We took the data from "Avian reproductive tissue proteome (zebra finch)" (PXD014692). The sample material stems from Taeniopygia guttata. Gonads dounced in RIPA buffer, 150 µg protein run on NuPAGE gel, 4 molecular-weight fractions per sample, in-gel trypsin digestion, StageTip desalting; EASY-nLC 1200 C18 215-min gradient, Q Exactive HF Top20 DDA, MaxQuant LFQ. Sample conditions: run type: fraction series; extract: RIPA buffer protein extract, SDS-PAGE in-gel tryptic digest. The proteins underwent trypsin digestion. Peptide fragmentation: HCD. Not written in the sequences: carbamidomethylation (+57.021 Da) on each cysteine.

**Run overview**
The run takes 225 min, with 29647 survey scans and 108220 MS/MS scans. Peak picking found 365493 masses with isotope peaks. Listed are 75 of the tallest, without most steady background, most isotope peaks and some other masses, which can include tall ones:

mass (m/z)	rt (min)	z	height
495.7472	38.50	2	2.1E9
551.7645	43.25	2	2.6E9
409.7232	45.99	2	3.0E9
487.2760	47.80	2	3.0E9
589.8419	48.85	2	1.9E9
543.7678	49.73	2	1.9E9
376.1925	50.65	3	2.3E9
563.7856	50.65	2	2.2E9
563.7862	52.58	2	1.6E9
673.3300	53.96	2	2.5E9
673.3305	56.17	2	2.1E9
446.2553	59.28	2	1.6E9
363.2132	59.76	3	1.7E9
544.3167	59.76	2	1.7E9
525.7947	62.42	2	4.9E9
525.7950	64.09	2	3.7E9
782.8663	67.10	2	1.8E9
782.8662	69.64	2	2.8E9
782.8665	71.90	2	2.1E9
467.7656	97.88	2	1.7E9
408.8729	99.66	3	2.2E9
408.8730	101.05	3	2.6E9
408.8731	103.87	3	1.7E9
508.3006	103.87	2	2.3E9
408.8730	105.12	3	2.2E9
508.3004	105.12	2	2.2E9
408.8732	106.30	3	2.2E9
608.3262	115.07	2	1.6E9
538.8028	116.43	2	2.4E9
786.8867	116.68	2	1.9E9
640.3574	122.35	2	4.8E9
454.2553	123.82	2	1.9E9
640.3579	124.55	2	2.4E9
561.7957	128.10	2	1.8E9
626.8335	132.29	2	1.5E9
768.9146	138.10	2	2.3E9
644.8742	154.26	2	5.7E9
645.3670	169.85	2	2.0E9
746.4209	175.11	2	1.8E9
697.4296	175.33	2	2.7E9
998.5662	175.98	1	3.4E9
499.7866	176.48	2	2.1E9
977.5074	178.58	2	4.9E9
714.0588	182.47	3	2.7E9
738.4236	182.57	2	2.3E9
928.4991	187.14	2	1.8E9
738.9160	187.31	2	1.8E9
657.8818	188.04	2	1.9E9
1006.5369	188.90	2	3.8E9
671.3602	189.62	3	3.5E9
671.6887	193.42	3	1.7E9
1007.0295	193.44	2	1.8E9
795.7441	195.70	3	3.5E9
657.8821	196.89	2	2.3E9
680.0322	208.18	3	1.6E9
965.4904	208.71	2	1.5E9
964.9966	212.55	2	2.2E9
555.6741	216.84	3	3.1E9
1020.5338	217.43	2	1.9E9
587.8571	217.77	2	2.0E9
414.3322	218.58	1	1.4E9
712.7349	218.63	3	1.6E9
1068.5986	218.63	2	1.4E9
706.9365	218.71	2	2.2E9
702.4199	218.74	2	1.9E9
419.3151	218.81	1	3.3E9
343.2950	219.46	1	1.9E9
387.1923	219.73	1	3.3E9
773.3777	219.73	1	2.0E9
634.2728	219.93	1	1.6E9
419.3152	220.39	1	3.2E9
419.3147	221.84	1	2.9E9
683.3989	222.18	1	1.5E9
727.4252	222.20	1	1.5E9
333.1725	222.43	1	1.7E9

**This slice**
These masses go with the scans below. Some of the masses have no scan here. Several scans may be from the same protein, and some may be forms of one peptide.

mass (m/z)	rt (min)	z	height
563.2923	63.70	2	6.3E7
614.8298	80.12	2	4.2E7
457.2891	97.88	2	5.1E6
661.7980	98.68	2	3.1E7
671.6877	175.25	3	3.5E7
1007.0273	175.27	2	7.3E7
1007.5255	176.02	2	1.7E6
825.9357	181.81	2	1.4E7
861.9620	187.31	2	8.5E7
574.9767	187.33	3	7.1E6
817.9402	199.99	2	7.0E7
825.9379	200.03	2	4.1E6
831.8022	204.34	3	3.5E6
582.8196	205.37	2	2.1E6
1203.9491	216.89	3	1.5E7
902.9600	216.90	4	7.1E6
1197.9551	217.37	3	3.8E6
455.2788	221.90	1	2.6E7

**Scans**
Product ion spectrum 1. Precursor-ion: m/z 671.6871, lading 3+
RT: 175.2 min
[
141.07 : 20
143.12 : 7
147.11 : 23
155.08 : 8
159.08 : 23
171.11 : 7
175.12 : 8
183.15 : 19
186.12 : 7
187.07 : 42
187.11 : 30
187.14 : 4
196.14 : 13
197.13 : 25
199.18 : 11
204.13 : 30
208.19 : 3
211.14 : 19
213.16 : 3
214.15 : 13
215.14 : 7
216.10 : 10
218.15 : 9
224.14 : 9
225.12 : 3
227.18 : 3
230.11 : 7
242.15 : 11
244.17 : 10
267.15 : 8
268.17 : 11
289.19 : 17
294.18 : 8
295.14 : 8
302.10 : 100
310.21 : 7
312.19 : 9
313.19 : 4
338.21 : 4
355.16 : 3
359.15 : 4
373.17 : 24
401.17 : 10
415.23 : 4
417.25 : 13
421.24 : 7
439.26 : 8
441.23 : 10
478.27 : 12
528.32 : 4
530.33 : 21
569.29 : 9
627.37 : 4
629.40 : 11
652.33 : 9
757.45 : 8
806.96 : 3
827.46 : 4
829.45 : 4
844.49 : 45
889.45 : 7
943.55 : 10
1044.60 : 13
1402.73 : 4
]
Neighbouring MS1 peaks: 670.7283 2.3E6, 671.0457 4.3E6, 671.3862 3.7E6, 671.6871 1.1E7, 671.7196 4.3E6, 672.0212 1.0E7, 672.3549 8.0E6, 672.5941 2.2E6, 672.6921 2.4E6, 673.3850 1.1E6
Marked peaks: 147.11 y1 +K; 218.15 y2 +A; 289.19 y3 +A; 417.25 y4 +Q; 530.33 y5 +L; 629.40 y6 +V; 757.45 y7 +Q; 844.49 y8 +S; 943.55 y9 +V; 1044.60 y10 +T; 1402.73 y13 +TEQ; 806.96 y15²⁺ +PL; 187.07 b2 +GE; 302.10 b3 +D; 401.17 b4 +V; 827.46 y8-NH3; 159.08 a2; 373.17 a4; 183.15 internal PL-CO; 187.11 internal VS; 187.14 internal LT-CO; 197.13 internal VP; 211.14 internal PL; 213.16 internal VL; 214.15 internal LQ-CO; 215.14 internal LT; 216.10 internal SQ; 230.11 internal QT; 242.15 internal LQ; 294.18 internal PLT-H2O; 310.21 internal VPL; 312.19 internal PLT; 313.19 internal LQA; 359.15 internal TEQ; 441.23 internal PLTE; 569.29 internal PLTEQ
Plausible peptides:
1) GEDVPLTEQTVSQVLQAAK - almost certain
Source protein: Coatomer subunit zeta (COPZ1, A0A674HRN9)

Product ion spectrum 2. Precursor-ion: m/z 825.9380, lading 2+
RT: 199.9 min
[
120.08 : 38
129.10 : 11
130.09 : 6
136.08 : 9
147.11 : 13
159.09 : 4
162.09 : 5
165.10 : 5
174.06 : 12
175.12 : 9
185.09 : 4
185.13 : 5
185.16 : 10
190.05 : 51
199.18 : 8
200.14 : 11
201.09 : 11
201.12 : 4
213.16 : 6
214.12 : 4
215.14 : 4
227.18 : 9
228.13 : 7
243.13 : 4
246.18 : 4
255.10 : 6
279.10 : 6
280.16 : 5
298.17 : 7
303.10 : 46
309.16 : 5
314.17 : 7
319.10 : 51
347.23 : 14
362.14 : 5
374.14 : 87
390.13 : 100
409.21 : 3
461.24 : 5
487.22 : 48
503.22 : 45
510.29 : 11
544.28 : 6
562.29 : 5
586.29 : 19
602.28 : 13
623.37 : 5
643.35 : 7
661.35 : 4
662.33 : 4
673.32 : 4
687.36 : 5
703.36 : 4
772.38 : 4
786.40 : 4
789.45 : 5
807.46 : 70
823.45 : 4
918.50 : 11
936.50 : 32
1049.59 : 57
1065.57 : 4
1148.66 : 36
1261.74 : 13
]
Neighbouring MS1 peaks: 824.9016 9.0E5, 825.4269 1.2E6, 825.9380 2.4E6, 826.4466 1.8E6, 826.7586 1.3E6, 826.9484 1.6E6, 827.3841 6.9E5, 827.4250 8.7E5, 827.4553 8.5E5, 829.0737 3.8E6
Marked peaks: 147.11 y1 +K; 246.18 y2 +V; 347.23 y3 +T; 510.29 y4 +Y; 623.37 y5 +L; 807.46 y7 +PS; 936.50 y8 +E; 1049.59 y9 +L; 1148.66 y10 +V; 1261.74 y11 +L; 190.05 b1 +[Acetyl]-M[Oxidation]; 319.10 b2 +E; 390.13 b3 +A; 503.22 b4 +L; 602.28 b5 +V; 129.10 y1-H2O; 130.09 y1-NH3; 789.45 y7-H2O; 918.50 y8-H2O; 255.10 b2-CH4SO; 362.14 a3; 185.09 internal PS; 185.13 internal AL; 185.16 internal LV-CO; 201.09 internal EA; 201.12 internal SL; 213.16 internal LV; 215.14 internal LE-CO; 243.13 internal LE; 280.16 internal PSL-H2O; 298.17 internal PSL; 314.17 internal EAL; 461.24 internal PSLY; 562.29 internal PSLYT; 661.35 internal PSLYTV; 136.08 immonium Y
Plausible peptides:
1) [Acetyl]-M[Oxidation]EALVLEPSLYTVK - almost certain
Source protein: Coatomer subunit zeta (COPZ1, A0A674HRN9)

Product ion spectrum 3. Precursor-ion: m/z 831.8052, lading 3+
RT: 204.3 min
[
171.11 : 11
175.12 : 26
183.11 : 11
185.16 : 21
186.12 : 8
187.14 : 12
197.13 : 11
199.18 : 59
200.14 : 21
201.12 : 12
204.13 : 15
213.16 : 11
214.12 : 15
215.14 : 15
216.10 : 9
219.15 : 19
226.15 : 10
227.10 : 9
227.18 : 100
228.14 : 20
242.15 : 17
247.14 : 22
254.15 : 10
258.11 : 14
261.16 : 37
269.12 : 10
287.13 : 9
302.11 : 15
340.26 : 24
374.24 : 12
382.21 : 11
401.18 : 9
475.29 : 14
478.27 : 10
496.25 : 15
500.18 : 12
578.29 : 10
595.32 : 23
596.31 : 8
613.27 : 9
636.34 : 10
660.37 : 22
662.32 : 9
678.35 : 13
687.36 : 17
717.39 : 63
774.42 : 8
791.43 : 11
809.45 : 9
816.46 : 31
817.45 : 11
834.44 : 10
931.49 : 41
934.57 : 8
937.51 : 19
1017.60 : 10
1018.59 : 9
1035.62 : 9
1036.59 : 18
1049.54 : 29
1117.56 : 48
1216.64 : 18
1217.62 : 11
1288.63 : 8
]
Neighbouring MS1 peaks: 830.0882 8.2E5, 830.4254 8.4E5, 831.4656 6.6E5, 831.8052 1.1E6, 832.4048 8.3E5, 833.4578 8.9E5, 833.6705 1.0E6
Marked peaks: 204.13 y2 +GK; 261.16 y3 +G; 374.24 y4 +I; 475.29 y5 +T; 660.37 y7 +GQ; 717.39 y8 +G; 816.46 y9 +V; 931.49 y10 +D; 1117.56 y11 +W; 1216.64 y12 +V; 227.18 b2 +IL; 340.26 b3 +L; 934.57 b9; 1035.62 b10 +T; 186.12 y2-H2O; 1018.59 b10-NH3; 199.18 a2; 171.11 internal IG; 183.11 internal VT-H2O; 187.14 internal TL-CO; 197.13 internal TL-H2O; 200.14 internal NL-CO; 201.12 internal VT; 214.12 internal NV; 215.14 internal TL; 228.14 internal NL; 242.15 internal LQ; 269.12 internal PGN; 287.13 internal GQT; 302.11 internal WD; 382.21 internal LPGN; 401.18 internal VWD; 496.25 internal PGNLN; 595.32 internal PGNLNV
Plausible peptides:
1) ILLPGNLNVTLQVWDVGGQTIGGK isolated at M+1 - almost certain
Source protein: Ras-related protein Rab-28 (RAB28, A0A674HL07)

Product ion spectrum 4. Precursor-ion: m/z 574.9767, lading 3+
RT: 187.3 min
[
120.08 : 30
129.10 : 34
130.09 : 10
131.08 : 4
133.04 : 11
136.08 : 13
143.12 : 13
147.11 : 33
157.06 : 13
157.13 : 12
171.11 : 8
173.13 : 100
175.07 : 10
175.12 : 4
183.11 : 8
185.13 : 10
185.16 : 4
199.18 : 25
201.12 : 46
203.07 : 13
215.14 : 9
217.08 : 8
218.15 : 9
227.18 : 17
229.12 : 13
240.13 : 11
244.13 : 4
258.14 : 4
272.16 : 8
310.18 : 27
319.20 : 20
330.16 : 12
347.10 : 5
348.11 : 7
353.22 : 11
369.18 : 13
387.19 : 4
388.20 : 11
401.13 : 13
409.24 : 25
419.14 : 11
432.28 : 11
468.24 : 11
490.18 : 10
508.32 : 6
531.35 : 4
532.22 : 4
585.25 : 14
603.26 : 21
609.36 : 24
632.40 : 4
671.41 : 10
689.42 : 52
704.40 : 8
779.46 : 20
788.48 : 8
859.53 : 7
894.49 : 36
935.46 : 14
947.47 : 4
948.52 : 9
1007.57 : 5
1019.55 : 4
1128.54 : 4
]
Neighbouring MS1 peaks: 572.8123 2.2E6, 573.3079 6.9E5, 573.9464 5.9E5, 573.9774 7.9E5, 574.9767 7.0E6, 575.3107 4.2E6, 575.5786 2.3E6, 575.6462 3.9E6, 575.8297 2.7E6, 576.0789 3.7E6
Marked peaks: 147.11 y1 +K; 310.18 y2 +Y; 409.24 y3 +V; 609.36 y5 +TV; 779.46 y7 +GL; 894.49 y8 +D; 1007.57 y9 +L; 203.07 b2 +SD; 419.14 b4 +SE; 532.22 b5 +I; 603.26 b6 +A; 129.10 y1-H2O; 130.09 y1-NH3; 401.13 b4-H2O; 585.25 b6-H2O; 175.07 a2; 272.16 internal GLT; 330.16 internal SEI; 136.08 immonium Y
Plausible peptides:
1) SDSEIALLDGLTVVYK - almost certain
Source protein: Coatomer subunit zeta (COPZ1, A0A674HRN9)

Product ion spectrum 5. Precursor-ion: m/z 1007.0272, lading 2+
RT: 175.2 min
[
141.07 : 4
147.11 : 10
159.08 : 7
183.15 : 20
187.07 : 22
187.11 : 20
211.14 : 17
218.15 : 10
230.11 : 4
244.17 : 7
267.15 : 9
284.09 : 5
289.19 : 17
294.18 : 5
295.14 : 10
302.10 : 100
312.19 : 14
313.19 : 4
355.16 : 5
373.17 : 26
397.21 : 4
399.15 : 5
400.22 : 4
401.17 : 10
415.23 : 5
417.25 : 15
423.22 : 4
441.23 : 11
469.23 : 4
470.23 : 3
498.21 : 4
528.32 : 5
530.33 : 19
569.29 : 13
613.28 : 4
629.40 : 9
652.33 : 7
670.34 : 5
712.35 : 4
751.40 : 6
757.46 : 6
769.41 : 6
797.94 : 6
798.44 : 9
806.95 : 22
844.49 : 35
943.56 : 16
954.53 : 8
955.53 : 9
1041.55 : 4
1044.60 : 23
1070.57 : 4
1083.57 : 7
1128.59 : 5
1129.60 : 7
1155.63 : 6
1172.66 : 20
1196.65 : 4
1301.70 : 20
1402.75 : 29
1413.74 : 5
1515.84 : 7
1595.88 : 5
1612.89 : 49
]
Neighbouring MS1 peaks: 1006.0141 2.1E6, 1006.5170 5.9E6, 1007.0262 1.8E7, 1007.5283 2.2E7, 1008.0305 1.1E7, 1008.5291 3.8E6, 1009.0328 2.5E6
The same neutral mass as scan 1, in a different charge state and at about the same time. Shared peaks include that scan's y5, y6, y7, y8, y9, y10, y13 and y15²⁺.
Marked peaks: 147.11 y1 +K; 218.15 y2 +A; 289.19 y3 +A; 417.25 y4 +Q; 530.33 y5 +L; 629.40 y6 +V; 757.46 y7 +Q; 844.49 y8 +S; 943.56 y9 +V; 1044.60 y10 +T; 1172.66 y11 +Q; 1301.70 y12 +E; 1402.75 y13 +T; 1515.84 y14 +L; 1612.89 y15 +P; 806.95 y15²⁺; 187.07 b2 +GE; 302.10 b3 +D; 401.17 b4 +V; 712.35 b7 +PLT; 400.22 y4-NH3; 1155.63 y11-NH3; 797.94 y15-H2O²⁺; 798.44 y15-NH3²⁺; 284.09 b3-H2O; 159.08 a2; 373.17 a4; 183.15 internal PL-CO; 187.11 internal VS; 211.14 internal PL; 230.11 internal QT; 294.18 internal PLT-H2O; 312.19 internal PLT; 441.23 internal PLTE; 569.29 internal PLTEQ; 670.34 internal PLTEQT
Plausible peptides:
1) GEDVPLTEQTVSQVLQAAK - almost certain
Source protein: Coatomer subunit zeta (COPZ1, A0A674HRN9)

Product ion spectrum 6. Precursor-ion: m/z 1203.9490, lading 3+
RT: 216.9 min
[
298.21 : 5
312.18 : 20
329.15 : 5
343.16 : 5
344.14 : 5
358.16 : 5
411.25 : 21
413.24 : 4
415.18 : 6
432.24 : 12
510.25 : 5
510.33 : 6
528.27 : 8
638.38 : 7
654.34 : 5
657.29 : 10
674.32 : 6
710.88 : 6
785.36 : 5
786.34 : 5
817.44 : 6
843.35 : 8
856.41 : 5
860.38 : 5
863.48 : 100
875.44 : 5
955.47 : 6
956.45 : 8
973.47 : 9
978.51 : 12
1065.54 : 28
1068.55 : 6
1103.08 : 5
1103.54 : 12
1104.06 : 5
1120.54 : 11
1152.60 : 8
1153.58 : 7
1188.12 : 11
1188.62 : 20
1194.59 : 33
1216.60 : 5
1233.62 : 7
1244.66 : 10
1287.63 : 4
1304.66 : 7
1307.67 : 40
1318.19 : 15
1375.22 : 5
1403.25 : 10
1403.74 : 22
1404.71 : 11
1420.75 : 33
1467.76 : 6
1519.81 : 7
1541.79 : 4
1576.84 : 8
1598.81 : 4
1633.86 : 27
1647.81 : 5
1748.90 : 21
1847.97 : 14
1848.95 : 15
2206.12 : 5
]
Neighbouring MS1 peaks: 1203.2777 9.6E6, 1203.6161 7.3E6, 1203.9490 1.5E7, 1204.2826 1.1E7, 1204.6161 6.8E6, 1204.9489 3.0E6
Marked peaks: 312.18 y2 +HR; 411.25 y3 +V; 638.38 y5 +QV; 863.48 y7 +PQ; 432.24 y7²⁺; 978.51 y8 +D; 1065.54 y9 +S; 1194.59 y10 +E; 1307.67 y11 +L; 654.34 y11²⁺; 1420.75 y12 +I; 710.88 y12²⁺; 1519.81 y13 +V; 1576.84 y14 +G; 1633.86 y15 +G; 817.44 y15²⁺; 1748.90 y16 +D; 1847.97 y17 +V; 1152.60 y21²⁺; 1188.12 y22²⁺ +A; 1244.66 y23²⁺ +L; 1318.19 y24²⁺ +F; 1403.25 y26²⁺ +GL; 1467.76 y27²⁺ +E; 298.21 b3 +ALL; 413.24 b4 +D; 674.32 b6 +NM[Oxidation]; 860.38 b8 +EG; 973.47 b9 +L; 1120.54 b10 +F; 1233.62 b11 +L; 1304.66 b12 +A; 1403.74 b13 +V; 1647.81 b15 +DE; 510.25 b5-NH3; 657.29 b6-NH3; 786.34 b7-NH3; 843.35 b8-NH3; 956.45 b9-NH3; 1216.60 b11-NH3; 1287.63 b12-NH3; 329.15 internal VDGG; 343.16 internal LDN; 344.14 internal VDE; 358.16 internal DEI; 415.18 internal AVDE; 1188.62 y22²⁺ iso1
Plausible peptides:
1) ALLDNM[Oxidation]EGLFLAVDEIVDGGVILESDPQQVVHR isolated at M+2 - almost certain
Source protein: Coatomer subunit zeta (COPZ1, A0A674HRN9)

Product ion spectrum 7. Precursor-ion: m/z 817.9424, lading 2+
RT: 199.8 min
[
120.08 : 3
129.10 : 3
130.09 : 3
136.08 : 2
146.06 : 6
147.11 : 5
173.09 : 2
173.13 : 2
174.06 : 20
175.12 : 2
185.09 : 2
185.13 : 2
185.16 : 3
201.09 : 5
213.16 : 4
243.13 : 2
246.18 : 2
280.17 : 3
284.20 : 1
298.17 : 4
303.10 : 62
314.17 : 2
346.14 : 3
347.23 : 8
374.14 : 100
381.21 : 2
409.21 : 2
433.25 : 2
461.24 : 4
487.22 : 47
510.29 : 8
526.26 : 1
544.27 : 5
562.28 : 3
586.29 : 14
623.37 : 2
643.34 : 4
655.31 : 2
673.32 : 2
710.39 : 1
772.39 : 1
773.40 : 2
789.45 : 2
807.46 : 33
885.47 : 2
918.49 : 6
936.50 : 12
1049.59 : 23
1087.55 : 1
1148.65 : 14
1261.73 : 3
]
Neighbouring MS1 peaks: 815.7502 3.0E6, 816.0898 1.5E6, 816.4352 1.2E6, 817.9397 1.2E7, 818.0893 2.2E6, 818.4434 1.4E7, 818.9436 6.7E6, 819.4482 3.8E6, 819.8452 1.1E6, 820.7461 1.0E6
Relative to scan 2, this peptide measures about 15.99 Da lighter. Recurring here: that scan's y3, y4, y5, y7, y8, y9, y10 and y11. Shifted by that mass: that scan's b1 to 174.06, b2 to 303.10, b3 to 374.14, b4 to 487.22, b5 to 586.29.
Marked peaks: 147.11 y1 +K; 246.18 y2 +V; 347.23 y3 +T; 510.29 y4 +Y; 623.37 y5 +L; 807.46 y7 +PS; 936.50 y8 +E; 1049.59 y9 +L; 1148.65 y10 +V; 1261.73 y11 +L; 174.06 b1 +[Acetyl]-M; 303.10 b2 +E; 374.14 b3 +A; 487.22 b4 +L; 586.29 b5 +V; 129.10 y1-H2O; 130.09 y1-NH3; 789.45 y7-H2O; 918.49 y8-H2O; 146.06 a1; 346.14 a3; 173.09 internal EA-CO; 185.09 internal PS; 185.13 internal AL; 185.16 internal LV-CO; 201.09 internal EA; 213.16 internal LV; 243.13 internal LE; 280.17 internal PSL-H2O; 284.20 internal ALV; 298.17 internal PSL; 314.17 internal EAL; 461.24 internal PSLY; 562.28 internal PSLYT; 136.08 immonium Y
Plausible peptides:
1) [Acetyl]-MEALVLEPSLYTVK - almost certain
Source protein: Coatomer subunit zeta (COPZ1, A0A674HRN9)

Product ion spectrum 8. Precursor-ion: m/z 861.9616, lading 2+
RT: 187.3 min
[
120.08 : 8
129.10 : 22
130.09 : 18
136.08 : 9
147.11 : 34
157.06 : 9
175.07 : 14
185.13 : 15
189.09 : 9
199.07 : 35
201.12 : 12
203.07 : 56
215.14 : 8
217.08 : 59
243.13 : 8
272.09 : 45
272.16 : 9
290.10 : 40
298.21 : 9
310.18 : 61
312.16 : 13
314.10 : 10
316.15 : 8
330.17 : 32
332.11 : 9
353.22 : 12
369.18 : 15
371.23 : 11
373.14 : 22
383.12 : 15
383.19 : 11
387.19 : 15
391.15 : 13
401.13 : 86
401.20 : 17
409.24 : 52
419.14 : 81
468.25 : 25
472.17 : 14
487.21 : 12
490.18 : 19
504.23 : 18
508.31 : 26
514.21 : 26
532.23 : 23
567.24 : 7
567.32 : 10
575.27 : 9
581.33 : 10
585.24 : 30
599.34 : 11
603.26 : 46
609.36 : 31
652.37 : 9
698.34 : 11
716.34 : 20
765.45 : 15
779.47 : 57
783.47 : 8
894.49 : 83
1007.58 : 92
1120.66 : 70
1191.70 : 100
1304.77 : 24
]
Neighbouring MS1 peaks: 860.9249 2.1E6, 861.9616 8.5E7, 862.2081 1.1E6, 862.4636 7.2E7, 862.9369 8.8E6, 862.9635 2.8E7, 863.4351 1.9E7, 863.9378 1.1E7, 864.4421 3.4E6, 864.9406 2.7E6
Same neutral mass as scan 4, in a different charge state and at about the same time. Shared peaks include scan 4's b6, y1, y2, y3, y5, y7, y8 and y9.
Marked peaks: 147.11 y1 +K; 310.18 y2 +Y; 409.24 y3 +V; 508.31 y4 +V; 609.36 y5 +T; 779.47 y7 +GL; 894.49 y8 +D; 1007.58 y9 +L; 1120.66 y10 +L; 1191.70 y11 +A; 1304.77 y12 +I; 203.07 b2 +SD; 290.10 b3 +S; 419.14 b4 +E; 532.23 b5 +I; 603.26 b6 +A; 716.34 b7 +L; 129.10 y1-H2O; 130.09 y1-NH3; 272.09 b3-H2O; 401.13 b4-H2O; 514.21 b5-H2O; 698.34 b7-H2O; 175.07 a2; 391.15 a4; 504.23 a5; 575.27 a6; 185.13 internal IA; 189.09 internal SE-CO; 199.07 internal SE-H2O; 201.12 internal TV; 215.14 internal LT; 217.08 internal SE; 243.13 internal EI; 272.16 internal GLT; 298.21 internal IAL; 312.16 internal SEI-H2O; 314.10 internal DSE-H2O; 330.17 internal SEI; 332.11 internal DSE; 371.23 internal GLTV; 387.19 internal DGLT; 401.20 internal SEIA; 136.08 immonium Y
Plausible peptides:
1) SDSEIALLDGLTVVYK - almost certain
Source protein: Coatomer subunit zeta (COPZ1, A0A674HRN9)

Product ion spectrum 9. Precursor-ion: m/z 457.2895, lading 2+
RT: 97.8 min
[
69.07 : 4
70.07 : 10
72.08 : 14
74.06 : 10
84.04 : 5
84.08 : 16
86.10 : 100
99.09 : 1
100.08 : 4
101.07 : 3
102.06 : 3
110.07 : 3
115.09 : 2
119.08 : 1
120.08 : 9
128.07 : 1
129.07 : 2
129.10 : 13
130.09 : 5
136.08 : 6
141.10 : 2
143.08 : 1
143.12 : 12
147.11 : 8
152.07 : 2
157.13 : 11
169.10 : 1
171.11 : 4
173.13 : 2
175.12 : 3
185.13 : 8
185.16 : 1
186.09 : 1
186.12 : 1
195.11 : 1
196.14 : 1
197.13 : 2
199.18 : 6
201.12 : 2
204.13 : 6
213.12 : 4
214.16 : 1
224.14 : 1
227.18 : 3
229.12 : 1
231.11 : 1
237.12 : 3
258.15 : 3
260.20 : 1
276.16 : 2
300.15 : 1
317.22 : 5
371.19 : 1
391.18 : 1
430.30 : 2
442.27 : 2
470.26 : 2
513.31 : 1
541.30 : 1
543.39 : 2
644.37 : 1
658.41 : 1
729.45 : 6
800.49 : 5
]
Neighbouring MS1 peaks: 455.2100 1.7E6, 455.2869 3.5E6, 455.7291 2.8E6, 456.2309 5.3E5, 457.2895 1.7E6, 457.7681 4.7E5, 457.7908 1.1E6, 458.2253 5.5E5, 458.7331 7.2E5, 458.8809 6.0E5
Marked peaks: 147.11 y1 +K; 260.20 y2 +I; 317.22 y3 +G; 430.30 y4 +L; 543.39 y5 +I; 658.41 y6 +D; 729.45 y7 +A; 800.49 y8 +A; 185.13 b2 +IA; 371.19 b4 +AD; 129.10 y1-H2O; 130.09 y1-NH3; 157.13 a2; 115.09 internal AA-CO; 143.08 internal AA; 143.12 internal LG-CO; 171.11 internal LG; 199.18 internal IL-CO; 201.12 internal DI-CO; 227.18 internal IL; 229.12 internal DI; 300.15 internal ADI; 84.08 immonium K-NH3; 86.10 immonium L/I
Plausible peptides:
1) IAADILGIK - almost certain
Source protein: Ras-related protein Rab-28 (RAB28, A0A674HL07)

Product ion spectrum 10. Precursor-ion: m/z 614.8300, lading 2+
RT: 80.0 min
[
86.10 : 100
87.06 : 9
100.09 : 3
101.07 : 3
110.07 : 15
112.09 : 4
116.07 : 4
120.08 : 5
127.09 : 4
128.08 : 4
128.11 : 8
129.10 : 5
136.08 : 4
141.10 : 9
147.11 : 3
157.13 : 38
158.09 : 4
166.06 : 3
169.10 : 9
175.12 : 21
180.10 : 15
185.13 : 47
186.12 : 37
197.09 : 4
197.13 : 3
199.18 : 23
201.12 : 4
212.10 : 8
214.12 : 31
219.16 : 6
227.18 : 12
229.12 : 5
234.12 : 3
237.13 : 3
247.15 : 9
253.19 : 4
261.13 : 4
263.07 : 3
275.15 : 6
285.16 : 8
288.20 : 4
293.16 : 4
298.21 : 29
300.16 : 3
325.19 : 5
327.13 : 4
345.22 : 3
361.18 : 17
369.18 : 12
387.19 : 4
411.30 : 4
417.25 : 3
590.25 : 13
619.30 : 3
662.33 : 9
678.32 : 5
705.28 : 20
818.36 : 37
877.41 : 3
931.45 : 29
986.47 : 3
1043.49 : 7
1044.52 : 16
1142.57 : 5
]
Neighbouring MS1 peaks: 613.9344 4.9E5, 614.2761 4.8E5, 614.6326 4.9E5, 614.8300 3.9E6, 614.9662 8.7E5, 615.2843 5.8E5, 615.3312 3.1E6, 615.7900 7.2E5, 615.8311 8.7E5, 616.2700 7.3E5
Marked peaks: 175.12 y1 +R; 361.18 y3 +GE; 590.25 y5 +ND; 705.28 y6 +D; 818.36 y7 +L; 931.45 y8 +I; 1044.52 y9 +I; 185.13 b2 +AI; 298.21 b3 +I; 411.30 b4 +I; 158.09 y1-NH3; 157.13 a2; 199.18 internal II-CO; 201.12 internal LD-CO; 227.18 internal II; 229.12 internal LD; 86.10 immonium L/I; 87.06 immonium N; 112.09 immonium R-NH3
Plausible peptides:
1) AIIILDNDGER - almost certain
Source protein: Coatomer subunit zeta (COPZ1, A0A674HRN9)

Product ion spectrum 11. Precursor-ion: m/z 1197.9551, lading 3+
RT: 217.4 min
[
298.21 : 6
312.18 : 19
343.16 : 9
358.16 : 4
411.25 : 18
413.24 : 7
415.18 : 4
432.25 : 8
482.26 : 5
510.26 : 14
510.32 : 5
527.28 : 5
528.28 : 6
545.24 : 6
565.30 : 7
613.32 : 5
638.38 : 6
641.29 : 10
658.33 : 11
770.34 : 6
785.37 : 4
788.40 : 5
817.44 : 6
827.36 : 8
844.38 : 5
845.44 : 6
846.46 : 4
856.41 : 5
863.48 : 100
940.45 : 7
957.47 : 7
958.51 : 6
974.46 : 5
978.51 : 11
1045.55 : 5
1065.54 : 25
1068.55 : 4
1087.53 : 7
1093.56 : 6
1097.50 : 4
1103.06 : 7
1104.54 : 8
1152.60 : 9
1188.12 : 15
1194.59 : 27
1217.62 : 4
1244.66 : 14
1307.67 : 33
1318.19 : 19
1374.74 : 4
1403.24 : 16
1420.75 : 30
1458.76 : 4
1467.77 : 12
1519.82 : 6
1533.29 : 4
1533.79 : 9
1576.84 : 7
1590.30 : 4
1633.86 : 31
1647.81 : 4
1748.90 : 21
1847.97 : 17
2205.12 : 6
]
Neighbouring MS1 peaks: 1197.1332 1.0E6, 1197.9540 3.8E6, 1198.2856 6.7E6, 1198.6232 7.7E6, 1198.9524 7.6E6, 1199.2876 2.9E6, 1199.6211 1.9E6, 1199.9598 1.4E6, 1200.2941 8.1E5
Marked peaks: 312.18 y2 +HR; 411.25 y3 +V; 510.32 y4 +V; 638.38 y5 +Q; 863.48 y7 +PQ; 432.25 y7²⁺; 978.51 y8 +D; 1065.54 y9 +S; 1194.59 y10 +E; 1307.67 y11 +L; 1420.75 y12 +I; 1519.82 y13 +V; 1576.84 y14 +G; 1633.86 y15 +G; 817.44 y15²⁺; 1748.90 y16 +D; 1847.97 y17 +V; 1045.55 y19²⁺ +EI; 2205.12 y20 +D; 1103.06 y20²⁺; 1152.60 y21²⁺ +V; 1188.12 y22²⁺ +A; 1244.66 y23²⁺ +L; 1318.19 y24²⁺ +F; 1374.74 y25²⁺ +L; 1403.24 y26²⁺ +G; 1467.77 y27²⁺ +E; 1533.29 y28²⁺ +M; 1590.30 y29²⁺ +N; 1647.81 y30²⁺ +D; 298.21 b3 +ALL; 413.24 b4 +D; 527.28 b5 +N; 658.33 b6 +M; 844.38 b8 +EG; 957.47 b9 +L; 1104.54 b10 +F; 1217.62 b11 +L; 846.46 y7-NH3; 1458.76 y27-H2O²⁺; 510.26 b5-NH3; 770.34 b7-NH3; 827.36 b8-NH3; 940.45 b9-NH3; 343.16 internal LDN; 358.16 internal DEI; 415.18 internal AVDE; 1533.79 y28²⁺ iso1
Plausible peptides:
1) ALLDNMEGLFLAVDEIVDGGVILESDPQQVVHR - almost certain
Source protein: Coatomer subunit zeta (COPZ1, A0A674HRN9)

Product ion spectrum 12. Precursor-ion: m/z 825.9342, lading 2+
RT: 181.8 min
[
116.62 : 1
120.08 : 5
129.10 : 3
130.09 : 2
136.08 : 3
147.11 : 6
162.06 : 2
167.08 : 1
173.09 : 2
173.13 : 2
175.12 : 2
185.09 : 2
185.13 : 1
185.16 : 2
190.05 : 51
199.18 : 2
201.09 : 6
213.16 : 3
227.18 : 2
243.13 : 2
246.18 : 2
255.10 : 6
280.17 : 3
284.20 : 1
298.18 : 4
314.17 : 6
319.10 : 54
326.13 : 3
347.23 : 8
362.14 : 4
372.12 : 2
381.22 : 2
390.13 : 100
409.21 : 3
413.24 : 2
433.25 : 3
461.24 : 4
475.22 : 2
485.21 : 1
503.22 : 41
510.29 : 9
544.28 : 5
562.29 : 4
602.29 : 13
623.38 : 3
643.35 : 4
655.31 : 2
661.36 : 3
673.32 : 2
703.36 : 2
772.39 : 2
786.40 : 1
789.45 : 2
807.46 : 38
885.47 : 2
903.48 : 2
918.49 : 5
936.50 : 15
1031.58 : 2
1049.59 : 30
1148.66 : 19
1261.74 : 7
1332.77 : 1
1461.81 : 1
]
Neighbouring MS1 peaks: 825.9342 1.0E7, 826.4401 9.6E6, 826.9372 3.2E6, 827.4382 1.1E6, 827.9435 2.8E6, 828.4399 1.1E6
Same precursor as scan 2, but 18 min earlier. Recurring here: that scan's y3, y4, y5, y7, y8, y9, y10 and y11.
Marked peaks: 147.11 y1 +K; 246.18 y2 +V; 347.23 y3 +T; 510.29 y4 +Y; 623.38 y5 +L; 807.46 y7 +PS; 936.50 y8 +E; 1049.59 y9 +L; 1148.66 y10 +V; 1261.74 y11 +L; 1332.77 y12 +A; 1461.81 y13 +E; 190.05 b1 +[Acetyl]-M[Oxidation]; 319.10 b2 +E; 390.13 b3 +A; 503.22 b4 +L; 602.29 b5 +V; 129.10 y1-H2O; 130.09 y1-NH3; 789.45 y7-H2O; 918.49 y8-H2O; 1031.58 y9-H2O; 255.10 b2-CH4SO; 326.13 b3-CH4SO; 372.12 b3-H2O; 485.21 b4-H2O; 162.06 a1; 362.14 a3; 167.08 internal PS-H2O; 173.09 internal EA-CO; 185.09 internal PS; 185.13 internal AL; 185.16 internal LV-CO; 201.09 internal EA; 213.16 internal LV; 243.13 internal LE; 280.17 internal PSL-H2O; 284.20 internal ALV; 298.18 internal PSL; 314.17 internal EAL; 413.24 internal EALV; 461.24 internal PSLY; 562.29 internal PSLYT; 661.36 internal PSLYTV; 136.08 immonium Y
Plausible peptides:
1) [Acetyl]-M[Oxidation]EALVLEPSLYTVK - almost certain
Source protein: Coatomer subunit zeta (COPZ1, A0A674HRN9)

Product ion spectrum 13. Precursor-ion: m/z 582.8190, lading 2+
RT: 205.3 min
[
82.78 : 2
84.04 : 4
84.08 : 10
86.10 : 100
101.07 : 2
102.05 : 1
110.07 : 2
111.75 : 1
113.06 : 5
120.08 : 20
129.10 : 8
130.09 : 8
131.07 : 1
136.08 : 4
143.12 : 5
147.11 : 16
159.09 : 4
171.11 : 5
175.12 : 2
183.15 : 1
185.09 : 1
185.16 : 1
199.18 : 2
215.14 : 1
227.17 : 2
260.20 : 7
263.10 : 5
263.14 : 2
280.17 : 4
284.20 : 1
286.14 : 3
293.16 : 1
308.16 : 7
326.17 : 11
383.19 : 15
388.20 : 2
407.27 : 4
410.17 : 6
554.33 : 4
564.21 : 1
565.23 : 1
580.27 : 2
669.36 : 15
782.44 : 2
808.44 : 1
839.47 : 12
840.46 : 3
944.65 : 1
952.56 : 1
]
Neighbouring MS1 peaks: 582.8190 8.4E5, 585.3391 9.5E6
Marked peaks: 147.11 y1 +K; 260.20 y2 +L; 407.27 y3 +F; 554.33 y4 +F; 669.36 y5 +D; 782.44 y6 +L; 839.47 y7 +G; 952.56 y8 +L; 326.17 b3 +[Gln->pyro-Glu]-QTL; 383.19 b4 +G; 129.10 y1-H2O; 130.09 y1-NH3; 308.16 b3-H2O; 84.04 a1; 185.09 a2; 143.12 internal LG-CO; 171.11 internal LG; 263.10 internal DF; 284.20 internal LGL; 286.14 internal GLD; 410.17 internal DFF; 84.08 immonium K-NH3; 86.10 immonium L/I; 101.07 immonium Q; 120.08 immonium F
Plausible peptides:
1) [Gln->pyro-Glu]-QTLGLDFFLK - almost certain
Source protein: Ras-related protein Rab-28 (RAB28, A0A674HL07)

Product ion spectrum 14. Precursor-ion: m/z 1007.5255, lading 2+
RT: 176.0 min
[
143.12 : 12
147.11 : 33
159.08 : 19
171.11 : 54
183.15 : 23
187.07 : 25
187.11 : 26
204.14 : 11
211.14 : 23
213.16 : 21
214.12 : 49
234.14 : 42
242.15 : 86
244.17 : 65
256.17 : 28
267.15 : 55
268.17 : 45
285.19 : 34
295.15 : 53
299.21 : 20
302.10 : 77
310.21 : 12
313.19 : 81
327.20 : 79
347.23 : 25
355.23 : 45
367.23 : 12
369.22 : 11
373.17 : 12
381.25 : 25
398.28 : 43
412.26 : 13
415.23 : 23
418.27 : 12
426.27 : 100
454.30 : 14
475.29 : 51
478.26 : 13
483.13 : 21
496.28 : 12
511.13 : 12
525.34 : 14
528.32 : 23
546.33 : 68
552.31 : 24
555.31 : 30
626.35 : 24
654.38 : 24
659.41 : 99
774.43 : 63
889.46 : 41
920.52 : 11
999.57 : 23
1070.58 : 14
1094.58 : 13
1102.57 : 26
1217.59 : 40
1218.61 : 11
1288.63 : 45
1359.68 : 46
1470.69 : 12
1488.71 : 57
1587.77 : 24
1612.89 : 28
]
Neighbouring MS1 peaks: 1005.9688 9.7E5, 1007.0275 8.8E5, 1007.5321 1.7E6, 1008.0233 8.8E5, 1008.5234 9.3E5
Marked peaks: none
Plausible peptides: no peptide assigned

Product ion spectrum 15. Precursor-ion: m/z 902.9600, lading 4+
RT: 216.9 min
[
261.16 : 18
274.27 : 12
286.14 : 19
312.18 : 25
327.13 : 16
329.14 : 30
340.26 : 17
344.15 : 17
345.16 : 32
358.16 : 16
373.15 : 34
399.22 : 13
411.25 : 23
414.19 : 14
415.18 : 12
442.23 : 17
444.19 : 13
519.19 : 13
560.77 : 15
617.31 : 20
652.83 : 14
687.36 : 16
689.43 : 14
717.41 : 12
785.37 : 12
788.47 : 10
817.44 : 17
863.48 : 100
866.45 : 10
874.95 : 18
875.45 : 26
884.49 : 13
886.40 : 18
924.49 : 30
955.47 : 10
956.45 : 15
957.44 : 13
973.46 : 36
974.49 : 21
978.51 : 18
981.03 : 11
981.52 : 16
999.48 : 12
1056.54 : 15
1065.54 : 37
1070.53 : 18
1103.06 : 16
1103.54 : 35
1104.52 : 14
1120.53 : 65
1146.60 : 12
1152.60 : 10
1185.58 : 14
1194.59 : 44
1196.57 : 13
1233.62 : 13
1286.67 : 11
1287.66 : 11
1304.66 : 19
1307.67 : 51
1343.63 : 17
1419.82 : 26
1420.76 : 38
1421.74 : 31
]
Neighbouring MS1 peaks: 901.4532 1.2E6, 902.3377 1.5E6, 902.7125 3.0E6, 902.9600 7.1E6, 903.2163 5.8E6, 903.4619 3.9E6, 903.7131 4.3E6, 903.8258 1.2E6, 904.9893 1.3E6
Marked peaks: 312.18 y2 +HR; 411.25 y3 +V; 863.48 y7; 978.51 y8 +D; 1065.54 y9 +S; 1194.59 y10 +E; 1307.67 y11 +L; 1420.76 y12 +I; 817.44 y15²⁺ +GGV; 874.95 y16²⁺ +D; 924.49 y17²⁺ +V; 981.03 y18²⁺ +I; 1103.06 y20²⁺ +DE; 1152.60 y21²⁺ +V; 973.46 b9; 1120.53 b10 +F; 1233.62 b11 +L; 1304.66 b12 +A; 956.45 b9-NH3; 1056.54 b10-CH4SO; 261.16 internal LF; 286.14 internal AVD; 329.14 internal VDGG; 344.15 internal VDE; 358.16 internal DEI; 399.22 internal LAVD; 415.18 internal AVDE; 875.45 y16²⁺ iso1
Plausible peptides:
1) ALLDNM[Oxidation]EGLFLAVDEIVDGGVILESDPQQVVHR isolated at M+1 - almost certain
Source protein: Coatomer subunit zeta (COPZ1, A0A674HRN9)

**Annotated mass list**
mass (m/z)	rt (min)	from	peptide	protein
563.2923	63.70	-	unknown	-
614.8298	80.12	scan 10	AIIILDNDGER	COPZ1
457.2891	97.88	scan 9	IAADILGIK	RAB28
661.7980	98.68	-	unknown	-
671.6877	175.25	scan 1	GEDVPLTEQTVSQVLQAAK	COPZ1
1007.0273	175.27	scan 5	GEDVPLTEQTVSQVLQAAK	COPZ1
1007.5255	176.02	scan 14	unknown	-
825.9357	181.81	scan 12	[Acetyl]-M[Oxidation]EALVLEPSLYTVK	COPZ1
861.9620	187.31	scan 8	SDSEIALLDGLTVVYK	COPZ1
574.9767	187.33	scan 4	SDSEIALLDGLTVVYK	COPZ1
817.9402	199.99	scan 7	[Acetyl]-MEALVLEPSLYTVK	COPZ1
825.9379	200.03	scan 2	[Acetyl]-M[Oxidation]EALVLEPSLYTVK	COPZ1
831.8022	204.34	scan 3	ILLPGNLNVTLQVWDVGGQTIGGK isolated at M+1	RAB28
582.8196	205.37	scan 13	[Gln->pyro-Glu]-QTLGLDFFLK	RAB28
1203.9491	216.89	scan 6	ALLDNM[Oxidation]EGLFLAVDEIVDGGVILESDPQQVVHR isolated at M+2	COPZ1
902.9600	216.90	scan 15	ALLDNM[Oxidation]EGLFLAVDEIVDGGVILESDPQQVVHR isolated at M+1	COPZ1
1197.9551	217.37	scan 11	ALLDNMEGLFLAVDEIVDGGVILESDPQQVVHR	COPZ1
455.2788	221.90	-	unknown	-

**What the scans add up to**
- Scans 1, 2, 4, 5, 6, 7, 8, 10, 11, 12 and 15: 5 peptides of Coatomer subunit zeta (COPZ1, A0A674HRN9). These scans cover residues 1-25, 55-70, 113-145 and 150-168 of its 177 residues.
- Scans 3, 9 and 13: 3 peptides of Ras-related protein Rab-28 (RAB28, A0A674HL07). These scans cover residues 44-53, 55-78 and 174-182 of its 222 residues.